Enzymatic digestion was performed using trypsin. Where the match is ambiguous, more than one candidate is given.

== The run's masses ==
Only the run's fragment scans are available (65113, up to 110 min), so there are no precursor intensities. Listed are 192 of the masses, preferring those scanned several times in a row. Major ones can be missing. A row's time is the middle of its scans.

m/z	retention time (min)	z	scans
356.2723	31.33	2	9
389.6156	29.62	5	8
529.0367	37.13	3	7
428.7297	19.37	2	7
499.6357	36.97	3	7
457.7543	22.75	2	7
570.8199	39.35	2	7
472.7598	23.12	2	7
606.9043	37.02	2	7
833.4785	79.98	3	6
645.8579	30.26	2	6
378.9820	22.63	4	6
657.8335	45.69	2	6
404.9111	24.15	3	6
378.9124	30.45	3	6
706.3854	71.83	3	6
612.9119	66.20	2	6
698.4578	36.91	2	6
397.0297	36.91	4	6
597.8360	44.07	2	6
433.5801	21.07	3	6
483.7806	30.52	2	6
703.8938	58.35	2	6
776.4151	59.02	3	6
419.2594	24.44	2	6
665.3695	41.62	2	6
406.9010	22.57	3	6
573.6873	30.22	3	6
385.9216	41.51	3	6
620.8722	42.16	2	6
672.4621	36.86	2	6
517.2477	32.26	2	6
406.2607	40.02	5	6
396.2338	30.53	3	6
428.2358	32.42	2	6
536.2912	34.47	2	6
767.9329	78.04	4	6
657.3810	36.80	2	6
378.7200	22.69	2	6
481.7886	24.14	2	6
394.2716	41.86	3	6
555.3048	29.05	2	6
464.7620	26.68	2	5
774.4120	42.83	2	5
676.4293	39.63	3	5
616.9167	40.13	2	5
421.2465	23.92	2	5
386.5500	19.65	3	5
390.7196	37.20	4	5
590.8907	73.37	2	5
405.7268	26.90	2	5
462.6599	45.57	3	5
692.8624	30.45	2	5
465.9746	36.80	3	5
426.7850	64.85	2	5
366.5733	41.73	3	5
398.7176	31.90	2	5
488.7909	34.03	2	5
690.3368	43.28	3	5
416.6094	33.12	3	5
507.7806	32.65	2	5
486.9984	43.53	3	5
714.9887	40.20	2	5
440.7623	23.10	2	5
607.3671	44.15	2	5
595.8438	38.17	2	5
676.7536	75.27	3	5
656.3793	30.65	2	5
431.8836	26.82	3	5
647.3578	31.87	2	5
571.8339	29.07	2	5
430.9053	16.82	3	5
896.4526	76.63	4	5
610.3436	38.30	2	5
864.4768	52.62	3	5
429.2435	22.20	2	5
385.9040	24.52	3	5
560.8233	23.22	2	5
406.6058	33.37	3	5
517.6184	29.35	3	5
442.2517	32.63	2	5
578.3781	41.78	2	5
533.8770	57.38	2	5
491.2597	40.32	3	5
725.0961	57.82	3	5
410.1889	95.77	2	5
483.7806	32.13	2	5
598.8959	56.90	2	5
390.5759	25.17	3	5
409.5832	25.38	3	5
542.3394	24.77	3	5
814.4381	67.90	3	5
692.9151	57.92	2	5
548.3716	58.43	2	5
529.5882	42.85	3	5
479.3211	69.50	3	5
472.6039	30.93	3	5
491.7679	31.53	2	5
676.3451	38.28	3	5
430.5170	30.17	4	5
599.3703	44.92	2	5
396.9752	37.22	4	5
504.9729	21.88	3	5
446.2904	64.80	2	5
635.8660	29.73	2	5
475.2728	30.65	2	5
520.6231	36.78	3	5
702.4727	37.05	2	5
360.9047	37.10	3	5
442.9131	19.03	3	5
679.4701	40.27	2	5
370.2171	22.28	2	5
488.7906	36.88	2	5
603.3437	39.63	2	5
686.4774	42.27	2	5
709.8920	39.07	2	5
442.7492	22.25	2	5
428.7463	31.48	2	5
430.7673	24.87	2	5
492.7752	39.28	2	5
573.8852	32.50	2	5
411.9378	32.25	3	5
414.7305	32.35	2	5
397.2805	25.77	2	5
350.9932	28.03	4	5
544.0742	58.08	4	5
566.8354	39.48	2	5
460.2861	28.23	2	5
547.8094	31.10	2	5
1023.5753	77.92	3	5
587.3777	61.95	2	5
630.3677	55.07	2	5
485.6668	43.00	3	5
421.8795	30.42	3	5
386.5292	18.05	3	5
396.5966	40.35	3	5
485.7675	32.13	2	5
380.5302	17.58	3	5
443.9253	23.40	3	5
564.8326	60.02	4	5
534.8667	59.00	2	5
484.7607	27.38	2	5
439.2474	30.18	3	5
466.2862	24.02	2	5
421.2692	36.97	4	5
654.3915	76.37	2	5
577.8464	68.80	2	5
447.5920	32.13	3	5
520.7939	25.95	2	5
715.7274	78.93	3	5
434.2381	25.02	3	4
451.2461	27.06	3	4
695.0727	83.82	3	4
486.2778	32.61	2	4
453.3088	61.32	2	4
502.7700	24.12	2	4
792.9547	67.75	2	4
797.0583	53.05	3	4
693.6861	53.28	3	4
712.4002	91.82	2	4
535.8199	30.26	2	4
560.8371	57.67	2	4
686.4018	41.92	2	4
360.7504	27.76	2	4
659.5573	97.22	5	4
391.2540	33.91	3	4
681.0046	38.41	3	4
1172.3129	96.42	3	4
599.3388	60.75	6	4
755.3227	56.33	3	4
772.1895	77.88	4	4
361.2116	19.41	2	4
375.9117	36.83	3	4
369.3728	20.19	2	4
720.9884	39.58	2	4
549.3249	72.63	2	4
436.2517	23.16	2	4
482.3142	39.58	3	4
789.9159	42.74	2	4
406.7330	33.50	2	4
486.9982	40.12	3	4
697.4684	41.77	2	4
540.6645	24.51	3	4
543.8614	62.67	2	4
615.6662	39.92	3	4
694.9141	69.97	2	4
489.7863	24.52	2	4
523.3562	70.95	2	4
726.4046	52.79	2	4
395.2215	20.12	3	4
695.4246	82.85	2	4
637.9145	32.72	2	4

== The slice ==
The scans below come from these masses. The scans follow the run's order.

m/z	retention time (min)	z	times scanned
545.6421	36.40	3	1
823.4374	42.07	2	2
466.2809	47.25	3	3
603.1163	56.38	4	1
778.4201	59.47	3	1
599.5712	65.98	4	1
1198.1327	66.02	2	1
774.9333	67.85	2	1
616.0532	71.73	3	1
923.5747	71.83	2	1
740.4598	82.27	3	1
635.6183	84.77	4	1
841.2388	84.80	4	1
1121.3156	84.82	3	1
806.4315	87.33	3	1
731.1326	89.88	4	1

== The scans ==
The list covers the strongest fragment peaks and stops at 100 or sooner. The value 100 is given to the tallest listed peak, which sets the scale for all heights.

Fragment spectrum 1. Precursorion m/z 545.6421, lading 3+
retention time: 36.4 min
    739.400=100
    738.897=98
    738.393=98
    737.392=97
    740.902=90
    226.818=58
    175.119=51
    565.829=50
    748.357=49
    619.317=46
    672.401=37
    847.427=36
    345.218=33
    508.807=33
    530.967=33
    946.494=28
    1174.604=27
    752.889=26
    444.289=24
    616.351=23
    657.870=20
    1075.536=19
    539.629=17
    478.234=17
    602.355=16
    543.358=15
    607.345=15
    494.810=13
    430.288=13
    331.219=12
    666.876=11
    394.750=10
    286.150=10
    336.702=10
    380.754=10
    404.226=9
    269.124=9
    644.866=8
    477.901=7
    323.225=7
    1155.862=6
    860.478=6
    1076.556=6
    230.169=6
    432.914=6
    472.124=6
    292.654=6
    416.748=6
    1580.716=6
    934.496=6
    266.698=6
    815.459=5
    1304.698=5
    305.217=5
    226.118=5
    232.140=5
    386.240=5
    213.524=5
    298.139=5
Sequence: [+304.2071]-RVEVVENTTQR
How sure: high
Annotated peaks: 175.119 (y1), 286.150 (y2-NH3), 305.217 (whole tag), 336.702 (b3-NH3++), 345.218 (b3++), 386.240 (b4-NH3++), 394.750 (b4++), 404.226 (y3), 444.289 (b5++), 508.807 (b6++), 543.358 (b2-NH3), 565.829 (b7++), 607.345 (b8-H2O++), 616.351 (b8++), 619.317 (y5), 657.870 (b9-H2O++), 666.876 (b9++), 672.401 (b3-NH3), 748.357 (y6), 847.427 (y7), 946.494 (y8), 1075.536 (y9), 1174.604 (y10)

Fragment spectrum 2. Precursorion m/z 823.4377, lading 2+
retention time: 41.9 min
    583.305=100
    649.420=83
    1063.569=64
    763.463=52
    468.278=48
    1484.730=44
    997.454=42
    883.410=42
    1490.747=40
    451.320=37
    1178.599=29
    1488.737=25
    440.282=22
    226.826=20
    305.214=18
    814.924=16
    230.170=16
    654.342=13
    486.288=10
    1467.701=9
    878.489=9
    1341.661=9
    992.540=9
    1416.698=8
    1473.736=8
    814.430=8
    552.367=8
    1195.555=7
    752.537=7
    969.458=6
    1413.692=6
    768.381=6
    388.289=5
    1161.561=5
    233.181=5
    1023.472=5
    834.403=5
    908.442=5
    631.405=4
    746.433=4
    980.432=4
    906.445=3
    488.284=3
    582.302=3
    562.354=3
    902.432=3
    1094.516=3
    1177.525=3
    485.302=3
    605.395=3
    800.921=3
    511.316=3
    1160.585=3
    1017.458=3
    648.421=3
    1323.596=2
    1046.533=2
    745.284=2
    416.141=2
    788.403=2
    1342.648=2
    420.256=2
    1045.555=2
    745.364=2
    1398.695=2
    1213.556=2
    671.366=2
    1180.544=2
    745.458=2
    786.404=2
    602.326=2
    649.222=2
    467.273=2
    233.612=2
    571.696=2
Sequence: [+304.2071]-YN[+0.9840]ANDNPTK[+304.2071]
How sure: high
Annotated peaks: 305.214 (whole tag), 416.141 (internal N[+0.9840]AND), 440.282 (a1), 451.320 (y1), 468.278 (b1), 552.367 (y2), 583.305 (b2), 631.405 (y3-H2O), 649.420 (y3), 654.342 (b3), 745.458 (y4-H2O), 746.433 (y4-NH3), 763.463 (y4), 768.381 (b4), 814.430 (precursor-H2O++), 814.924 (precursor-NH3++), 878.489 (y5), 883.410 (b5), 969.458 (a6), 980.432 (b6-NH3), 992.540 (y6), 997.454 (b6), 1045.555 (y7-H2O), 1063.569 (y7), 1094.516 (b7), 1160.585 (y8-H2O), 1161.561 (y8-NH3), 1178.599 (y8), 1195.555 (b8)

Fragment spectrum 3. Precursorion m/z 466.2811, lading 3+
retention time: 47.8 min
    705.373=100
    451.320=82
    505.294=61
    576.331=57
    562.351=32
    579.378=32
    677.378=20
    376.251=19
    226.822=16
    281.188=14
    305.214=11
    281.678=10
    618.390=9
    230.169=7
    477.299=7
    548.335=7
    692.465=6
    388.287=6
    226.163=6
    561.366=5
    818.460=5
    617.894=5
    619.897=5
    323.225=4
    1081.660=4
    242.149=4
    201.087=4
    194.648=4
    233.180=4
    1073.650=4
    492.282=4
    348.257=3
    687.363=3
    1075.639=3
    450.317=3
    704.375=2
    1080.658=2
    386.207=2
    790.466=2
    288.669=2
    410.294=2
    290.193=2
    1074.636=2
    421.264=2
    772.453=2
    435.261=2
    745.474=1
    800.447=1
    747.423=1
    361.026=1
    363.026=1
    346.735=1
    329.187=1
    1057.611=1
Sequence: [+304.2071]-AEAELQK[+304.2071]
How sure: high
Annotated peaks: 201.087 (internal EA), 226.163 (y1++), 242.149 (internal LQ), 281.678 (y2-NH3++), 290.193 (y2++), 305.214 (whole tag), 346.735 (y3++), 348.257 (a1), 376.251 (b1), 451.320 (y1), 477.299 (a2), 505.294 (b2), 548.335 (a3), 561.366 (y2-H2O), 562.351 (y2-NH3), 576.331 (b3), 579.378 (y2), 677.378 (a4), 687.363 (b4-H2O), 692.465 (y3), 705.373 (b4), 790.466 (a5), 800.447 (b5-H2O), 818.460 (b5)

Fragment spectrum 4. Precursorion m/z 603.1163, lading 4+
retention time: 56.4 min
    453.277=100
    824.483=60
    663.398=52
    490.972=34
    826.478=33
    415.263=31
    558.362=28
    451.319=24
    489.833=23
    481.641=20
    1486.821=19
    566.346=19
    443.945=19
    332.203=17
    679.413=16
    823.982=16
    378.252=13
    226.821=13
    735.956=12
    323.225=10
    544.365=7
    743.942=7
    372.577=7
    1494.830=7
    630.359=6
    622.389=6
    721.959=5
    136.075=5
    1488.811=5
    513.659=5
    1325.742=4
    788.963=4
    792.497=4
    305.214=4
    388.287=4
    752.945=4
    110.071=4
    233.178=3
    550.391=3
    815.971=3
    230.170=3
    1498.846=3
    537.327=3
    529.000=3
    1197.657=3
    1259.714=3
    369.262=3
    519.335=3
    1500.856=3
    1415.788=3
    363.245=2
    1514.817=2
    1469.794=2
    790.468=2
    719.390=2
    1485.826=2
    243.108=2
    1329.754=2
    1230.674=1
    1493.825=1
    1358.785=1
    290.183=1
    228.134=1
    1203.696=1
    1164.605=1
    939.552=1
Sequence: [+304.2071]-K[+304.2071]LQHQNLLYPDK[+304.2071]
How sure: high
Annotated peaks: 110.071 (imm(H)), 136.075 (imm(Y)), 228.134 (internal NL), 243.108 (internal QN), 305.214 (whole tag), 332.203 (y3++), 369.262 (b1++), 372.577 (b4+++), 415.263 (b5+++), 451.319 (y1), 453.277 (b6+++), 489.833 (b3++), 490.972 (b7+++), 558.362 (b4++), 566.346 (y2), 622.389 (b5++), 663.398 (y3), 679.413 (b6++), 735.956 (b7++), 792.497 (b8++), 939.552 (y5)

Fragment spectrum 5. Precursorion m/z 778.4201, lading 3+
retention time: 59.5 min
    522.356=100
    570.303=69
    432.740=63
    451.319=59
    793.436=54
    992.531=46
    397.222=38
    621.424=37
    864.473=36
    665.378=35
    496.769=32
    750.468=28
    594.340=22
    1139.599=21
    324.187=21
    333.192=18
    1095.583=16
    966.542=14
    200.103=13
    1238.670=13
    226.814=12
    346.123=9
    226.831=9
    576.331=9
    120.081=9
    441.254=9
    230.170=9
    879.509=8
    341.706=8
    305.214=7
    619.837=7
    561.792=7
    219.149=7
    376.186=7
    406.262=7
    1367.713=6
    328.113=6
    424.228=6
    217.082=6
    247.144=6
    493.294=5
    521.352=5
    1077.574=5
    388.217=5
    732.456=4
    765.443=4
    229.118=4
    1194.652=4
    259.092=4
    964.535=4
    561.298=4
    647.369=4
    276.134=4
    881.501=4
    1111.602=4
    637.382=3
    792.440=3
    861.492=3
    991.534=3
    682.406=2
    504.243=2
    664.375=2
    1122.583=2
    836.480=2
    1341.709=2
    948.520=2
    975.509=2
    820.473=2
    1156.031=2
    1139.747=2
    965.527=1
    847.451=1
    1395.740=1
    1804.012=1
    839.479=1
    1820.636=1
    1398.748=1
Sequence: [+304.2071]-TSTAQAQFVESEEVAK[+304.2071]
How sure: high
Annotated peaks: 120.081 (imm(F)), 200.103 (internal AQ), 217.082 (internal ES), 219.149 (internal FV-CO), 229.118 (internal VE), 247.144 (internal FV), 259.092 (internal EE), 276.134 (internal QF), 305.214 (whole tag), 328.113 (internal ESE-H2O), 346.123 (internal ESE), 376.186 (internal FVE), 406.262 (b1), 451.319 (y1), 493.294 (b2), 504.243 (internal QFVE), 522.356 (y2), 576.331 (b3-H2O), 594.340 (b3), 621.424 (y3), 637.382 (a4), 647.369 (b4-H2O), 665.378 (b4), 732.456 (y4-H2O), 750.468 (y4), 765.443 (a5), 793.436 (b5), 836.480 (a6), 847.451 (b6-NH3), 861.492 (y5-H2O), 864.473 (b6), 879.509 (y5), 964.535 (a7), 966.542 (y6), 975.509 (b7-NH3), 992.531 (b7), 1077.574 (y7-H2O), 1095.583 (y7), 1111.602 (a8), 1122.583 (b8-NH3), 1139.599 (b8), 1194.652 (y8), 1238.670 (b9), 1341.709 (y9), 1367.713 (b10)

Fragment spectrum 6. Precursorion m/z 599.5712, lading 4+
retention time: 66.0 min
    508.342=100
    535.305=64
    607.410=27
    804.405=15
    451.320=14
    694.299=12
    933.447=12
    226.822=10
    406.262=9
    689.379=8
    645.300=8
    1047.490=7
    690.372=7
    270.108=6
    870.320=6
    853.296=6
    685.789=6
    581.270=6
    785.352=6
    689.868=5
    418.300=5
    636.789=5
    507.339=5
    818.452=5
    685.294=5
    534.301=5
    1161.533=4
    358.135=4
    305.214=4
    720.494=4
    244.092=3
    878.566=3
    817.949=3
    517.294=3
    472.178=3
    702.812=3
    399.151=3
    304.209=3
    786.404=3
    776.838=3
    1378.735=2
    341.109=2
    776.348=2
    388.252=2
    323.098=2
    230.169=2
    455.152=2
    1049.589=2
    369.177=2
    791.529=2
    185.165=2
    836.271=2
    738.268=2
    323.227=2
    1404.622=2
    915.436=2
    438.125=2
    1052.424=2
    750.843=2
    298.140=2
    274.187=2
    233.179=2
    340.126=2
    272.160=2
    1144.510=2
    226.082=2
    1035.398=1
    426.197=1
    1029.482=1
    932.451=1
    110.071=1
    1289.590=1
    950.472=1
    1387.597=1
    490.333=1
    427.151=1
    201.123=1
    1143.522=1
Sequence: [+304.2071]-TEPGDENNQDISALVGK[+304.2071]
How sure: high
Annotated peaks: 201.123 (internal IS), 226.082 (internal EN-H2O), 244.092 (internal EN), 270.108 (internal PGD), 272.160 (internal ISA), 304.209 (y3++), 305.214 (whole tag), 340.126 (internal ENN-H2O), 358.135 (internal ENN), 399.151 (internal EPGD), 406.262 (b1), 451.320 (y1), 472.178 (internal NNQD), 490.333 (y2-H2O), 508.342 (y2), 517.294 (b2-H2O), 535.305 (b2), 607.410 (y3), 689.379 (b4), 720.494 (y4), 791.529 (y5), 804.405 (b5), 878.566 (y6), 915.436 (b6-H2O), 933.447 (b6), 1029.482 (b7-H2O), 1047.490 (b7), 1143.522 (b8-H2O), 1144.510 (b8-NH3), 1161.533 (b8), 1289.590 (b9), 1387.597 (b10-NH3), 1404.622 (b10)

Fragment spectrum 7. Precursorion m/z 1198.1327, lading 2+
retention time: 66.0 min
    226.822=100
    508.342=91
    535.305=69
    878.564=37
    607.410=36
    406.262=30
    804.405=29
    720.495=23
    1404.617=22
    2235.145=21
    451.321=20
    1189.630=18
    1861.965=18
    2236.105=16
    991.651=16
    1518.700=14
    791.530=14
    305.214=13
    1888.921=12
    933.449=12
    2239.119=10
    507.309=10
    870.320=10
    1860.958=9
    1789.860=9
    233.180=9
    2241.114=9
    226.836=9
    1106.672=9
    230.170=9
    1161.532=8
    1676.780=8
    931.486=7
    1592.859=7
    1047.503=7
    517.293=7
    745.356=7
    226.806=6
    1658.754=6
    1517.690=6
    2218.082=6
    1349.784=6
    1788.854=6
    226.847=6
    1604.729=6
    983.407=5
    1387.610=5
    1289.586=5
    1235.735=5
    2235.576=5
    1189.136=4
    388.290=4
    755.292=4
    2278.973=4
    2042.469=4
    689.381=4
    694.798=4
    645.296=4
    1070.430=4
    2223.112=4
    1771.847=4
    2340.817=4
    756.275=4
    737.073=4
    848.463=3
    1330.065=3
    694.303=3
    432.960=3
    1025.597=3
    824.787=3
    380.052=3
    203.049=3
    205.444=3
The same neutral mass as scan 6, in a different charge state and at about the same time. Shared peaks include scan 6's b9, b10, y1, y2, y3, y4, y5 and y6.
Sequence: [+304.2071]-TEPGDENNQDISALVGK[+304.2071]
How sure: high
Annotated peaks: 305.214 (whole tag), 406.262 (b1), 451.321 (y1), 507.309 (a2), 508.342 (y2), 517.293 (b2-H2O), 535.305 (b2), 607.410 (y3), 689.381 (b4), 720.495 (y4), 791.530 (y5), 804.405 (b5), 878.564 (y6), 933.449 (b6), 991.651 (y7), 1106.672 (y8), 1161.532 (b8), 1189.136 (precursor-H2O++), 1189.630 (precursor-NH3++), 1289.586 (b9), 1404.617 (b10), 1517.690 (b11), 1604.729 (b12), 1658.754 (b13-NH3), 1788.854 (b14), 1789.860 (b14 isotope), 1860.958 (y15), 1861.965 (y15 isotope)

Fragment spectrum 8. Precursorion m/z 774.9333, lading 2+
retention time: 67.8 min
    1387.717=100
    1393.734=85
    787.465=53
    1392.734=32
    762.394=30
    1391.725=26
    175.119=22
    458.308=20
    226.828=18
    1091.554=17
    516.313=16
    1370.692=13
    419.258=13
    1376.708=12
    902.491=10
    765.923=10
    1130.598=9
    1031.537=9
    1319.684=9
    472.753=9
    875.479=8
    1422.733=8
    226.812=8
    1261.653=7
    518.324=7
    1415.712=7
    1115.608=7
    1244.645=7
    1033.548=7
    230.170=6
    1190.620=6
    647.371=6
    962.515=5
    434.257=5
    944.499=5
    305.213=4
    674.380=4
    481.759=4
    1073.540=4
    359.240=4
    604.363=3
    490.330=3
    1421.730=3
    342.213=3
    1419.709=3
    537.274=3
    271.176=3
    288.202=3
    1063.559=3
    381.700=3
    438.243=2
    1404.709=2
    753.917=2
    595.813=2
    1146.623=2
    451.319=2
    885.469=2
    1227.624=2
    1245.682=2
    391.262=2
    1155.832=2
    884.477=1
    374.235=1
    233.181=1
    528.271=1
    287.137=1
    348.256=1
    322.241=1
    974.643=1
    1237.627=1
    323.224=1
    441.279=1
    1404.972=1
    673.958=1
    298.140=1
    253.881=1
Sequence: [+304.2071]-NVEDLSEVALR
How sure: high
Annotated peaks: 175.119 (y1), 271.176 (y2-NH3), 288.202 (y2), 305.213 (whole tag), 342.213 (y3-NH3), 359.240 (y3), 391.262 (a1), 419.258 (b1), 441.279 (y4-NH3), 458.308 (y4), 490.330 (a2), 518.324 (b2), 647.371 (b3), 674.380 (y6), 762.394 (b4), 765.923 (precursor-H2O++), 787.465 (y7), 875.479 (b5), 884.477 (y8-H2O), 885.469 (y8-NH3), 902.491 (y8), 944.499 (b6-H2O), 962.515 (b6), 1031.537 (y9), 1063.559 (a7), 1073.540 (b7-H2O), 1091.554 (b7), 1130.598 (y10), 1190.620 (b8), 1244.645 (b9-NH3), 1261.653 (b9)

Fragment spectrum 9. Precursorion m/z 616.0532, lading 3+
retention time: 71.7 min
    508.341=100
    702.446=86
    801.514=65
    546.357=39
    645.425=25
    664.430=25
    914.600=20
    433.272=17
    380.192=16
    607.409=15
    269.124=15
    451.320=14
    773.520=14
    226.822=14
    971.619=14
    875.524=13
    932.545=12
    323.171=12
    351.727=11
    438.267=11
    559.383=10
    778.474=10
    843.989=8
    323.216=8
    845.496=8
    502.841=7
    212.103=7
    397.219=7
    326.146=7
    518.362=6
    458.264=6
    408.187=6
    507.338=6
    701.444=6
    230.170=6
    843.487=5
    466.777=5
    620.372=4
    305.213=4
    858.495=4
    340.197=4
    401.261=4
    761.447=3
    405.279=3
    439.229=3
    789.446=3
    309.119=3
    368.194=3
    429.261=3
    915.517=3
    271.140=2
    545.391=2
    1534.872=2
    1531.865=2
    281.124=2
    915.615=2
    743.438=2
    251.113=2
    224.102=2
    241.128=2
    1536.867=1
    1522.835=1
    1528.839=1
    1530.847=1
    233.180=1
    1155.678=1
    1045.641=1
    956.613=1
Sequence: [+304.2071]-GAIVGVIGPNGVGK[+304.2071]
How sure: high
Annotated peaks: 212.103 (internal PN), 269.124 (internal GPN), 271.140 (internal NGV), 305.213 (whole tag), 326.146 (internal GPNG), 368.194 (internal PNGV), 405.279 (a2), 433.272 (b2), 438.267 (y6++), 451.320 (y1), 458.264 (y7-NH3++), 466.777 (y7++), 508.341 (y2), 518.362 (a3), 546.357 (b3), 607.409 (y3), 645.425 (b4), 664.430 (y4), 702.446 (b5), 761.447 (y5-NH3), 773.520 (a6), 778.474 (y5), 801.514 (b6), 858.495 (y6-NH3), 875.524 (y6), 914.600 (b7), 915.517 (y7-NH3), 932.545 (y7), 971.619 (b8), 1045.641 (y8)

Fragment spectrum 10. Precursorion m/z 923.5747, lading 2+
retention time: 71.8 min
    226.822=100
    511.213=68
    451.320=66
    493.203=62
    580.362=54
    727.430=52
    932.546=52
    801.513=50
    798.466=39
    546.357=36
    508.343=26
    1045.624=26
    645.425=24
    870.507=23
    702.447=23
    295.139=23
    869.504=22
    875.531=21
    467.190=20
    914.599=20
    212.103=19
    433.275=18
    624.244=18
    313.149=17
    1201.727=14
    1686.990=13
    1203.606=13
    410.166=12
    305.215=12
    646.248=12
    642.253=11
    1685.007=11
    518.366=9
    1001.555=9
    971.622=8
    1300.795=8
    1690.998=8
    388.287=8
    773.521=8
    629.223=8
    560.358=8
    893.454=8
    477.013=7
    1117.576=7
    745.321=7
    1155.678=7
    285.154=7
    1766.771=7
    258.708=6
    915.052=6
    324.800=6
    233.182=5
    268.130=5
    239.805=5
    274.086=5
Same neutral mass as scan 9, in a different charge state and at about the same time. Shared peaks include scan 9's b6, b7, b8, y1, y2, y6, y7 and y8.
Sequence: [+304.2071]-GAIVGVIGPNGVGK[+304.2071]
How sure: high
Annotated peaks: 305.215 (whole tag), 433.275 (b2), 451.320 (y1), 508.343 (y2), 518.366 (a3), 546.357 (b3), 645.425 (b4), 702.447 (b5), 773.521 (a6), 801.513 (b6), 875.531 (y6), 914.599 (b7), 915.052 (precursor-NH3++), 932.546 (y7), 971.622 (b8), 1045.624 (y8), 1201.727 (y10), 1300.795 (y11)

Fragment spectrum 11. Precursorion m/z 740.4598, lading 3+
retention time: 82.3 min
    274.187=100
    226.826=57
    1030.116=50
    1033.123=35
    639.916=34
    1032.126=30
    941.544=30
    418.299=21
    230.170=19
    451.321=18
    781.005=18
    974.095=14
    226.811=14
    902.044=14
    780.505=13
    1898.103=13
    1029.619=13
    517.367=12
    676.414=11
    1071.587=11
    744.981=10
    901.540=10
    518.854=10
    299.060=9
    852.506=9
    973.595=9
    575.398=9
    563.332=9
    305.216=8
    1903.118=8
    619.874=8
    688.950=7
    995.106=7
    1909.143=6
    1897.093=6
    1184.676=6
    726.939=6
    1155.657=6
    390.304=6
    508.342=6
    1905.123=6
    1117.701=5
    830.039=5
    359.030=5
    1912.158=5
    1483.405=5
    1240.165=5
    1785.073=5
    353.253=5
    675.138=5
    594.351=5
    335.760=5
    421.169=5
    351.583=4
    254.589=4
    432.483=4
Sequence: [+304.2071]-LVSK[+304.2071]LEPLAVTADVR
How sure: high
Annotated peaks: 274.187 (y2), 305.216 (whole tag), 390.304 (a1), 418.299 (b1), 517.367 (b2), 518.854 (b4++), 575.398 (b5++), 639.916 (b6++), 744.981 (b8++), 780.505 (b9++), 781.005 (b9++ isotope), 830.039 (b10++), 901.540 (y14++), 902.044 (y14++ isotope), 941.544 (y9), 973.595 (b13++), 974.095 (b13++ isotope)

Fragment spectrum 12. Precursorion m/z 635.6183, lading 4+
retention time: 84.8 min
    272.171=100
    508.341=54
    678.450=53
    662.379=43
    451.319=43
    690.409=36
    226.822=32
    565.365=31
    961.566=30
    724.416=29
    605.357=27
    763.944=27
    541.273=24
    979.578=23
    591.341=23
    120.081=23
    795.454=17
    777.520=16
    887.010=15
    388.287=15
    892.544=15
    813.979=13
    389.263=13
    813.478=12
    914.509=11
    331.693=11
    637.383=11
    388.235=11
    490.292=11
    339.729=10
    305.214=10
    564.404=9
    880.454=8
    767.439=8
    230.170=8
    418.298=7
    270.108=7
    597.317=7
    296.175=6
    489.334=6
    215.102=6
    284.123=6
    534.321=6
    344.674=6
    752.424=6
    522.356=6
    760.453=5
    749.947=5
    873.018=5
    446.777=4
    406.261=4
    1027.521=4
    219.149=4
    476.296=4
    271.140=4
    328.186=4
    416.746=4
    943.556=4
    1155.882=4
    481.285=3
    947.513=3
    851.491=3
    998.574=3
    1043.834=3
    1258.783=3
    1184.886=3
Sequence: [+304.2071]-TQGALGDK[+304.2071]FVFIIPGDPR
How sure: high
Annotated peaks: 120.081 (imm(F)), 270.108 (internal PGD), 271.140 (y5++), 272.171 (y2), 305.214 (whole tag), 406.261 (b1), 534.321 (b2), 541.273 (y5), 591.341 (b3), 605.357 (internal GDK[+304.2071]), 662.379 (b4), 690.409 (b8++), 752.424 (internal GDK[+304.2071]F), 763.944 (b9++), 767.439 (y7), 813.478 (b10++), 813.979 (b10++ isotope), 887.010 (b11++), 914.509 (y8), 943.556 (b12++), 947.513 (b7)

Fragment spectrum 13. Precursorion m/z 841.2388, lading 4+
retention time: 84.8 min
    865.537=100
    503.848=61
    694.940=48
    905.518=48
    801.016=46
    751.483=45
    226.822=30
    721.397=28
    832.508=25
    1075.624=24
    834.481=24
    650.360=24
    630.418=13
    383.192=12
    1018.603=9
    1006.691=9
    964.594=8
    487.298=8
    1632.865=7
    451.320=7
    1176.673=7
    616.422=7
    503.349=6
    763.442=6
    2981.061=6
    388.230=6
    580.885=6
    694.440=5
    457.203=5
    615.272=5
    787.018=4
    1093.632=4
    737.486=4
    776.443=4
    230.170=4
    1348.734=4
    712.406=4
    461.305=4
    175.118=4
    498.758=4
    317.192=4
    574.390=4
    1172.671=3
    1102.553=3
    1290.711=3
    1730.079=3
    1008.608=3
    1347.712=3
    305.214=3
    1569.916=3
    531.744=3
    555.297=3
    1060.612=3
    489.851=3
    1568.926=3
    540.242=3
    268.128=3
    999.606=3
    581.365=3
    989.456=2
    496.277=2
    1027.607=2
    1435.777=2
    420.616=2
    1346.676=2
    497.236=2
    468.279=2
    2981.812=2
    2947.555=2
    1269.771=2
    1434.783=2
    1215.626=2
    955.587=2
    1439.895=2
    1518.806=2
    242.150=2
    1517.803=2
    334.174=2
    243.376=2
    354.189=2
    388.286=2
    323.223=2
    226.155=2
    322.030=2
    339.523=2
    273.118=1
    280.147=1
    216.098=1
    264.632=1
Sequence: [+304.2071]-GVLK[+304.2071]PGVELVEPTSGNTGIALAYVAAAR
How sure: high
Annotated peaks: 175.118 (y1), 216.098 (internal NT), 242.150 (internal GIA), 273.118 (internal GNT), 305.214 (whole tag), 317.192 (y3), 334.174 (internal AYV), 383.192 (internal PGVE), 388.230 (y4), 457.203 (internal PTSGN), 461.305 (b2), 487.298 (y5), 496.277 (internal PGVEL), 503.848 (b4++), 574.390 (b3), 580.885 (b6++), 630.418 (b7++), 650.360 (y6), 694.940 (b8++), 721.397 (y7), 751.483 (b9++), 801.016 (b10++), 834.481 (y8), 865.537 (b11++), 905.518 (y9), 955.587 (b13-H2O++), 964.594 (b13++), 1006.691 (b4), 1018.603 (y10), 1027.607 (b15-H2O++), 1075.624 (y11), 1093.632 (b16++), 1172.671 (b18++), 1176.673 (y12), 1290.711 (y13), 1517.803 (y16-H2O), 1518.806 (y16-H2O isotope), 1632.865 (y17), 1730.079 (b11)

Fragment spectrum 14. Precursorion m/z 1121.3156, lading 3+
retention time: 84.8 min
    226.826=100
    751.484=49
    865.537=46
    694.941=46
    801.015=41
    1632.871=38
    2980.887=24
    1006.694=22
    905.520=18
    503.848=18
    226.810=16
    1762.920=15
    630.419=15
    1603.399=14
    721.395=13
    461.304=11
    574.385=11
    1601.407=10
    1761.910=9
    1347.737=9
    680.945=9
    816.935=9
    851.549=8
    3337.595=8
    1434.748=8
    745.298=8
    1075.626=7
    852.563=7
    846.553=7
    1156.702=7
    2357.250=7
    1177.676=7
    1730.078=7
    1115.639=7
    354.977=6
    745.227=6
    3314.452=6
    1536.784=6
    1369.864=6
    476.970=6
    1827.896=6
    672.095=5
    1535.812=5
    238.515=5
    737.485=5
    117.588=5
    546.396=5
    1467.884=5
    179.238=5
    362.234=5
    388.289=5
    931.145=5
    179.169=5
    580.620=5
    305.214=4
The same neutral mass as scan 13, in a different charge state and at about the same time. Shared peaks include scan 13's b9++, b10++, b11, b11++, y7, y9, y11 and y17.
Sequence: [+304.2071]-GVLK[+304.2071]PGVELVEPTSGNTGIALAYVAAAR
How sure: high
Annotated peaks: 305.214 (whole tag), 362.234 (b1), 461.304 (b2), 503.848 (b4++), 546.396 (a3), 574.385 (b3), 630.419 (b7++), 694.941 (b8++), 721.395 (y7), 751.484 (b9++), 801.015 (b10++), 816.935 (y17++), 865.537 (b11++), 905.520 (y9), 1006.694 (b4), 1075.626 (y11), 1115.639 (precursor-NH3+++), 1347.737 (y14), 1535.812 (y16), 1632.871 (y17), 1730.078 (b11), 1761.910 (y18), 1762.920 (y18 isotope)

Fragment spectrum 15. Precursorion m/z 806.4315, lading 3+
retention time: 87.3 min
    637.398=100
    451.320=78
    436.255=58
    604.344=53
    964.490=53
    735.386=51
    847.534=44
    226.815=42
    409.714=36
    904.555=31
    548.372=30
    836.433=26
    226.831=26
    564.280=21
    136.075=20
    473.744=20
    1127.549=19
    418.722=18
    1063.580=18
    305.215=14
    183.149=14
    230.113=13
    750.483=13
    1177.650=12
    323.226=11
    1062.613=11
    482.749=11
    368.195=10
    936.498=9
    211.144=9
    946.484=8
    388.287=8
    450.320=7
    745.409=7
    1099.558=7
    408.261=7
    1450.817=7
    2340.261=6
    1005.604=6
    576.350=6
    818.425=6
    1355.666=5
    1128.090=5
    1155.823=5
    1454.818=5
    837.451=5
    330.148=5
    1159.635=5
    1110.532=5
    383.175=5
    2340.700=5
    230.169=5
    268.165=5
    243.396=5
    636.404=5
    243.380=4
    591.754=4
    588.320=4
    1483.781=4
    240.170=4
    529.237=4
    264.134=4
Sequence: [+304.2071]-MPAMTQYIDGTGPLWK[+304.2071]
How sure: high
Annotated peaks: 136.075 (imm(Y)), 183.149 (internal PL-CO), 211.144 (internal PL), 230.113 (internal TQ), 268.165 (internal GPL), 305.215 (whole tag), 408.261 (a1), 436.255 (b1), 451.320 (y1), 576.350 (a3), 604.344 (b3), 637.398 (y2), 735.386 (b4), 750.483 (y3), 818.425 (b5-H2O), 836.433 (b5), 847.534 (y4), 904.555 (y5), 936.498 (a6), 946.484 (b6-H2O), 964.490 (b6), 1005.604 (y6), 1099.558 (a7), 1110.532 (b7-NH3), 1127.549 (b7), 1159.635 (y8-H2O), 1177.650 (y8), 1355.666 (b9)

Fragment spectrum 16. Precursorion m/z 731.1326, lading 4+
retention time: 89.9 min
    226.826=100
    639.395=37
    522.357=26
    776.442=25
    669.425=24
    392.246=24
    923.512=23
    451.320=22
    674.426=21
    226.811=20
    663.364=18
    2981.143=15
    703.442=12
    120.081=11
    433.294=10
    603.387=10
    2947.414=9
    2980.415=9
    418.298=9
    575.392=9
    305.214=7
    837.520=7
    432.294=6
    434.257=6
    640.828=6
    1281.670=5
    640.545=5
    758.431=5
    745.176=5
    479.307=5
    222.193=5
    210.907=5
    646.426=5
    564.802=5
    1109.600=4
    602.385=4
Sequence: [+304.2071]-EAGTIFWNGPM[+15.9949]GIFENPAFAK[+304.2071]
How sure: fairly high
Annotated peaks: 120.081 (imm(F)), 305.214 (whole tag), 434.257 (b1), 451.320 (y1), 522.357 (y2), 663.364 (b4), 669.425 (y3), 758.431 (b5-H2O), 776.442 (b5), 837.520 (y5), 923.512 (b6), 1109.600 (b7)

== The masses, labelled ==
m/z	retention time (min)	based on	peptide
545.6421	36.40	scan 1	[+304.2071]-RVEVVENTTQR
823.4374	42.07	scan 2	[+304.2071]-YN[+0.9840]ANDNPTK[+304.2071]
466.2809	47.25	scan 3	[+304.2071]-AEAELQK[+304.2071]
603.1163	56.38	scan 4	[+304.2071]-K[+304.2071]LQHQNLLYPDK[+304.2071]
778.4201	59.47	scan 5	[+304.2071]-TSTAQAQFVESEEVAK[+304.2071]
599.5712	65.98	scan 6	[+304.2071]-TEPGDENNQDISALVGK[+304.2071]
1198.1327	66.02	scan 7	[+304.2071]-TEPGDENNQDISALVGK[+304.2071]
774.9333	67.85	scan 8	[+304.2071]-NVEDLSEVALR
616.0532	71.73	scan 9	[+304.2071]-GAIVGVIGPNGVGK[+304.2071]
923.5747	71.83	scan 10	[+304.2071]-GAIVGVIGPNGVGK[+304.2071]
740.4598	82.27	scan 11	[+304.2071]-LVSK[+304.2071]LEPLAVTADVR
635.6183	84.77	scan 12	[+304.2071]-TQGALGDK[+304.2071]FVFIIPGDPR
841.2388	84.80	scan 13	[+304.2071]-GVLK[+304.2071]PGVELVEPTSGNTGIALAYVAAAR
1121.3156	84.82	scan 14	[+304.2071]-GVLK[+304.2071]PGVELVEPTSGNTGIALAYVAAAR
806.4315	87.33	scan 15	[+304.2071]-MPAMTQYIDGTGPLWK[+304.2071]
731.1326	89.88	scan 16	[+304.2071]-EAGTIFWNGPM[+15.9949]GIFENPAFAK[+304.2071]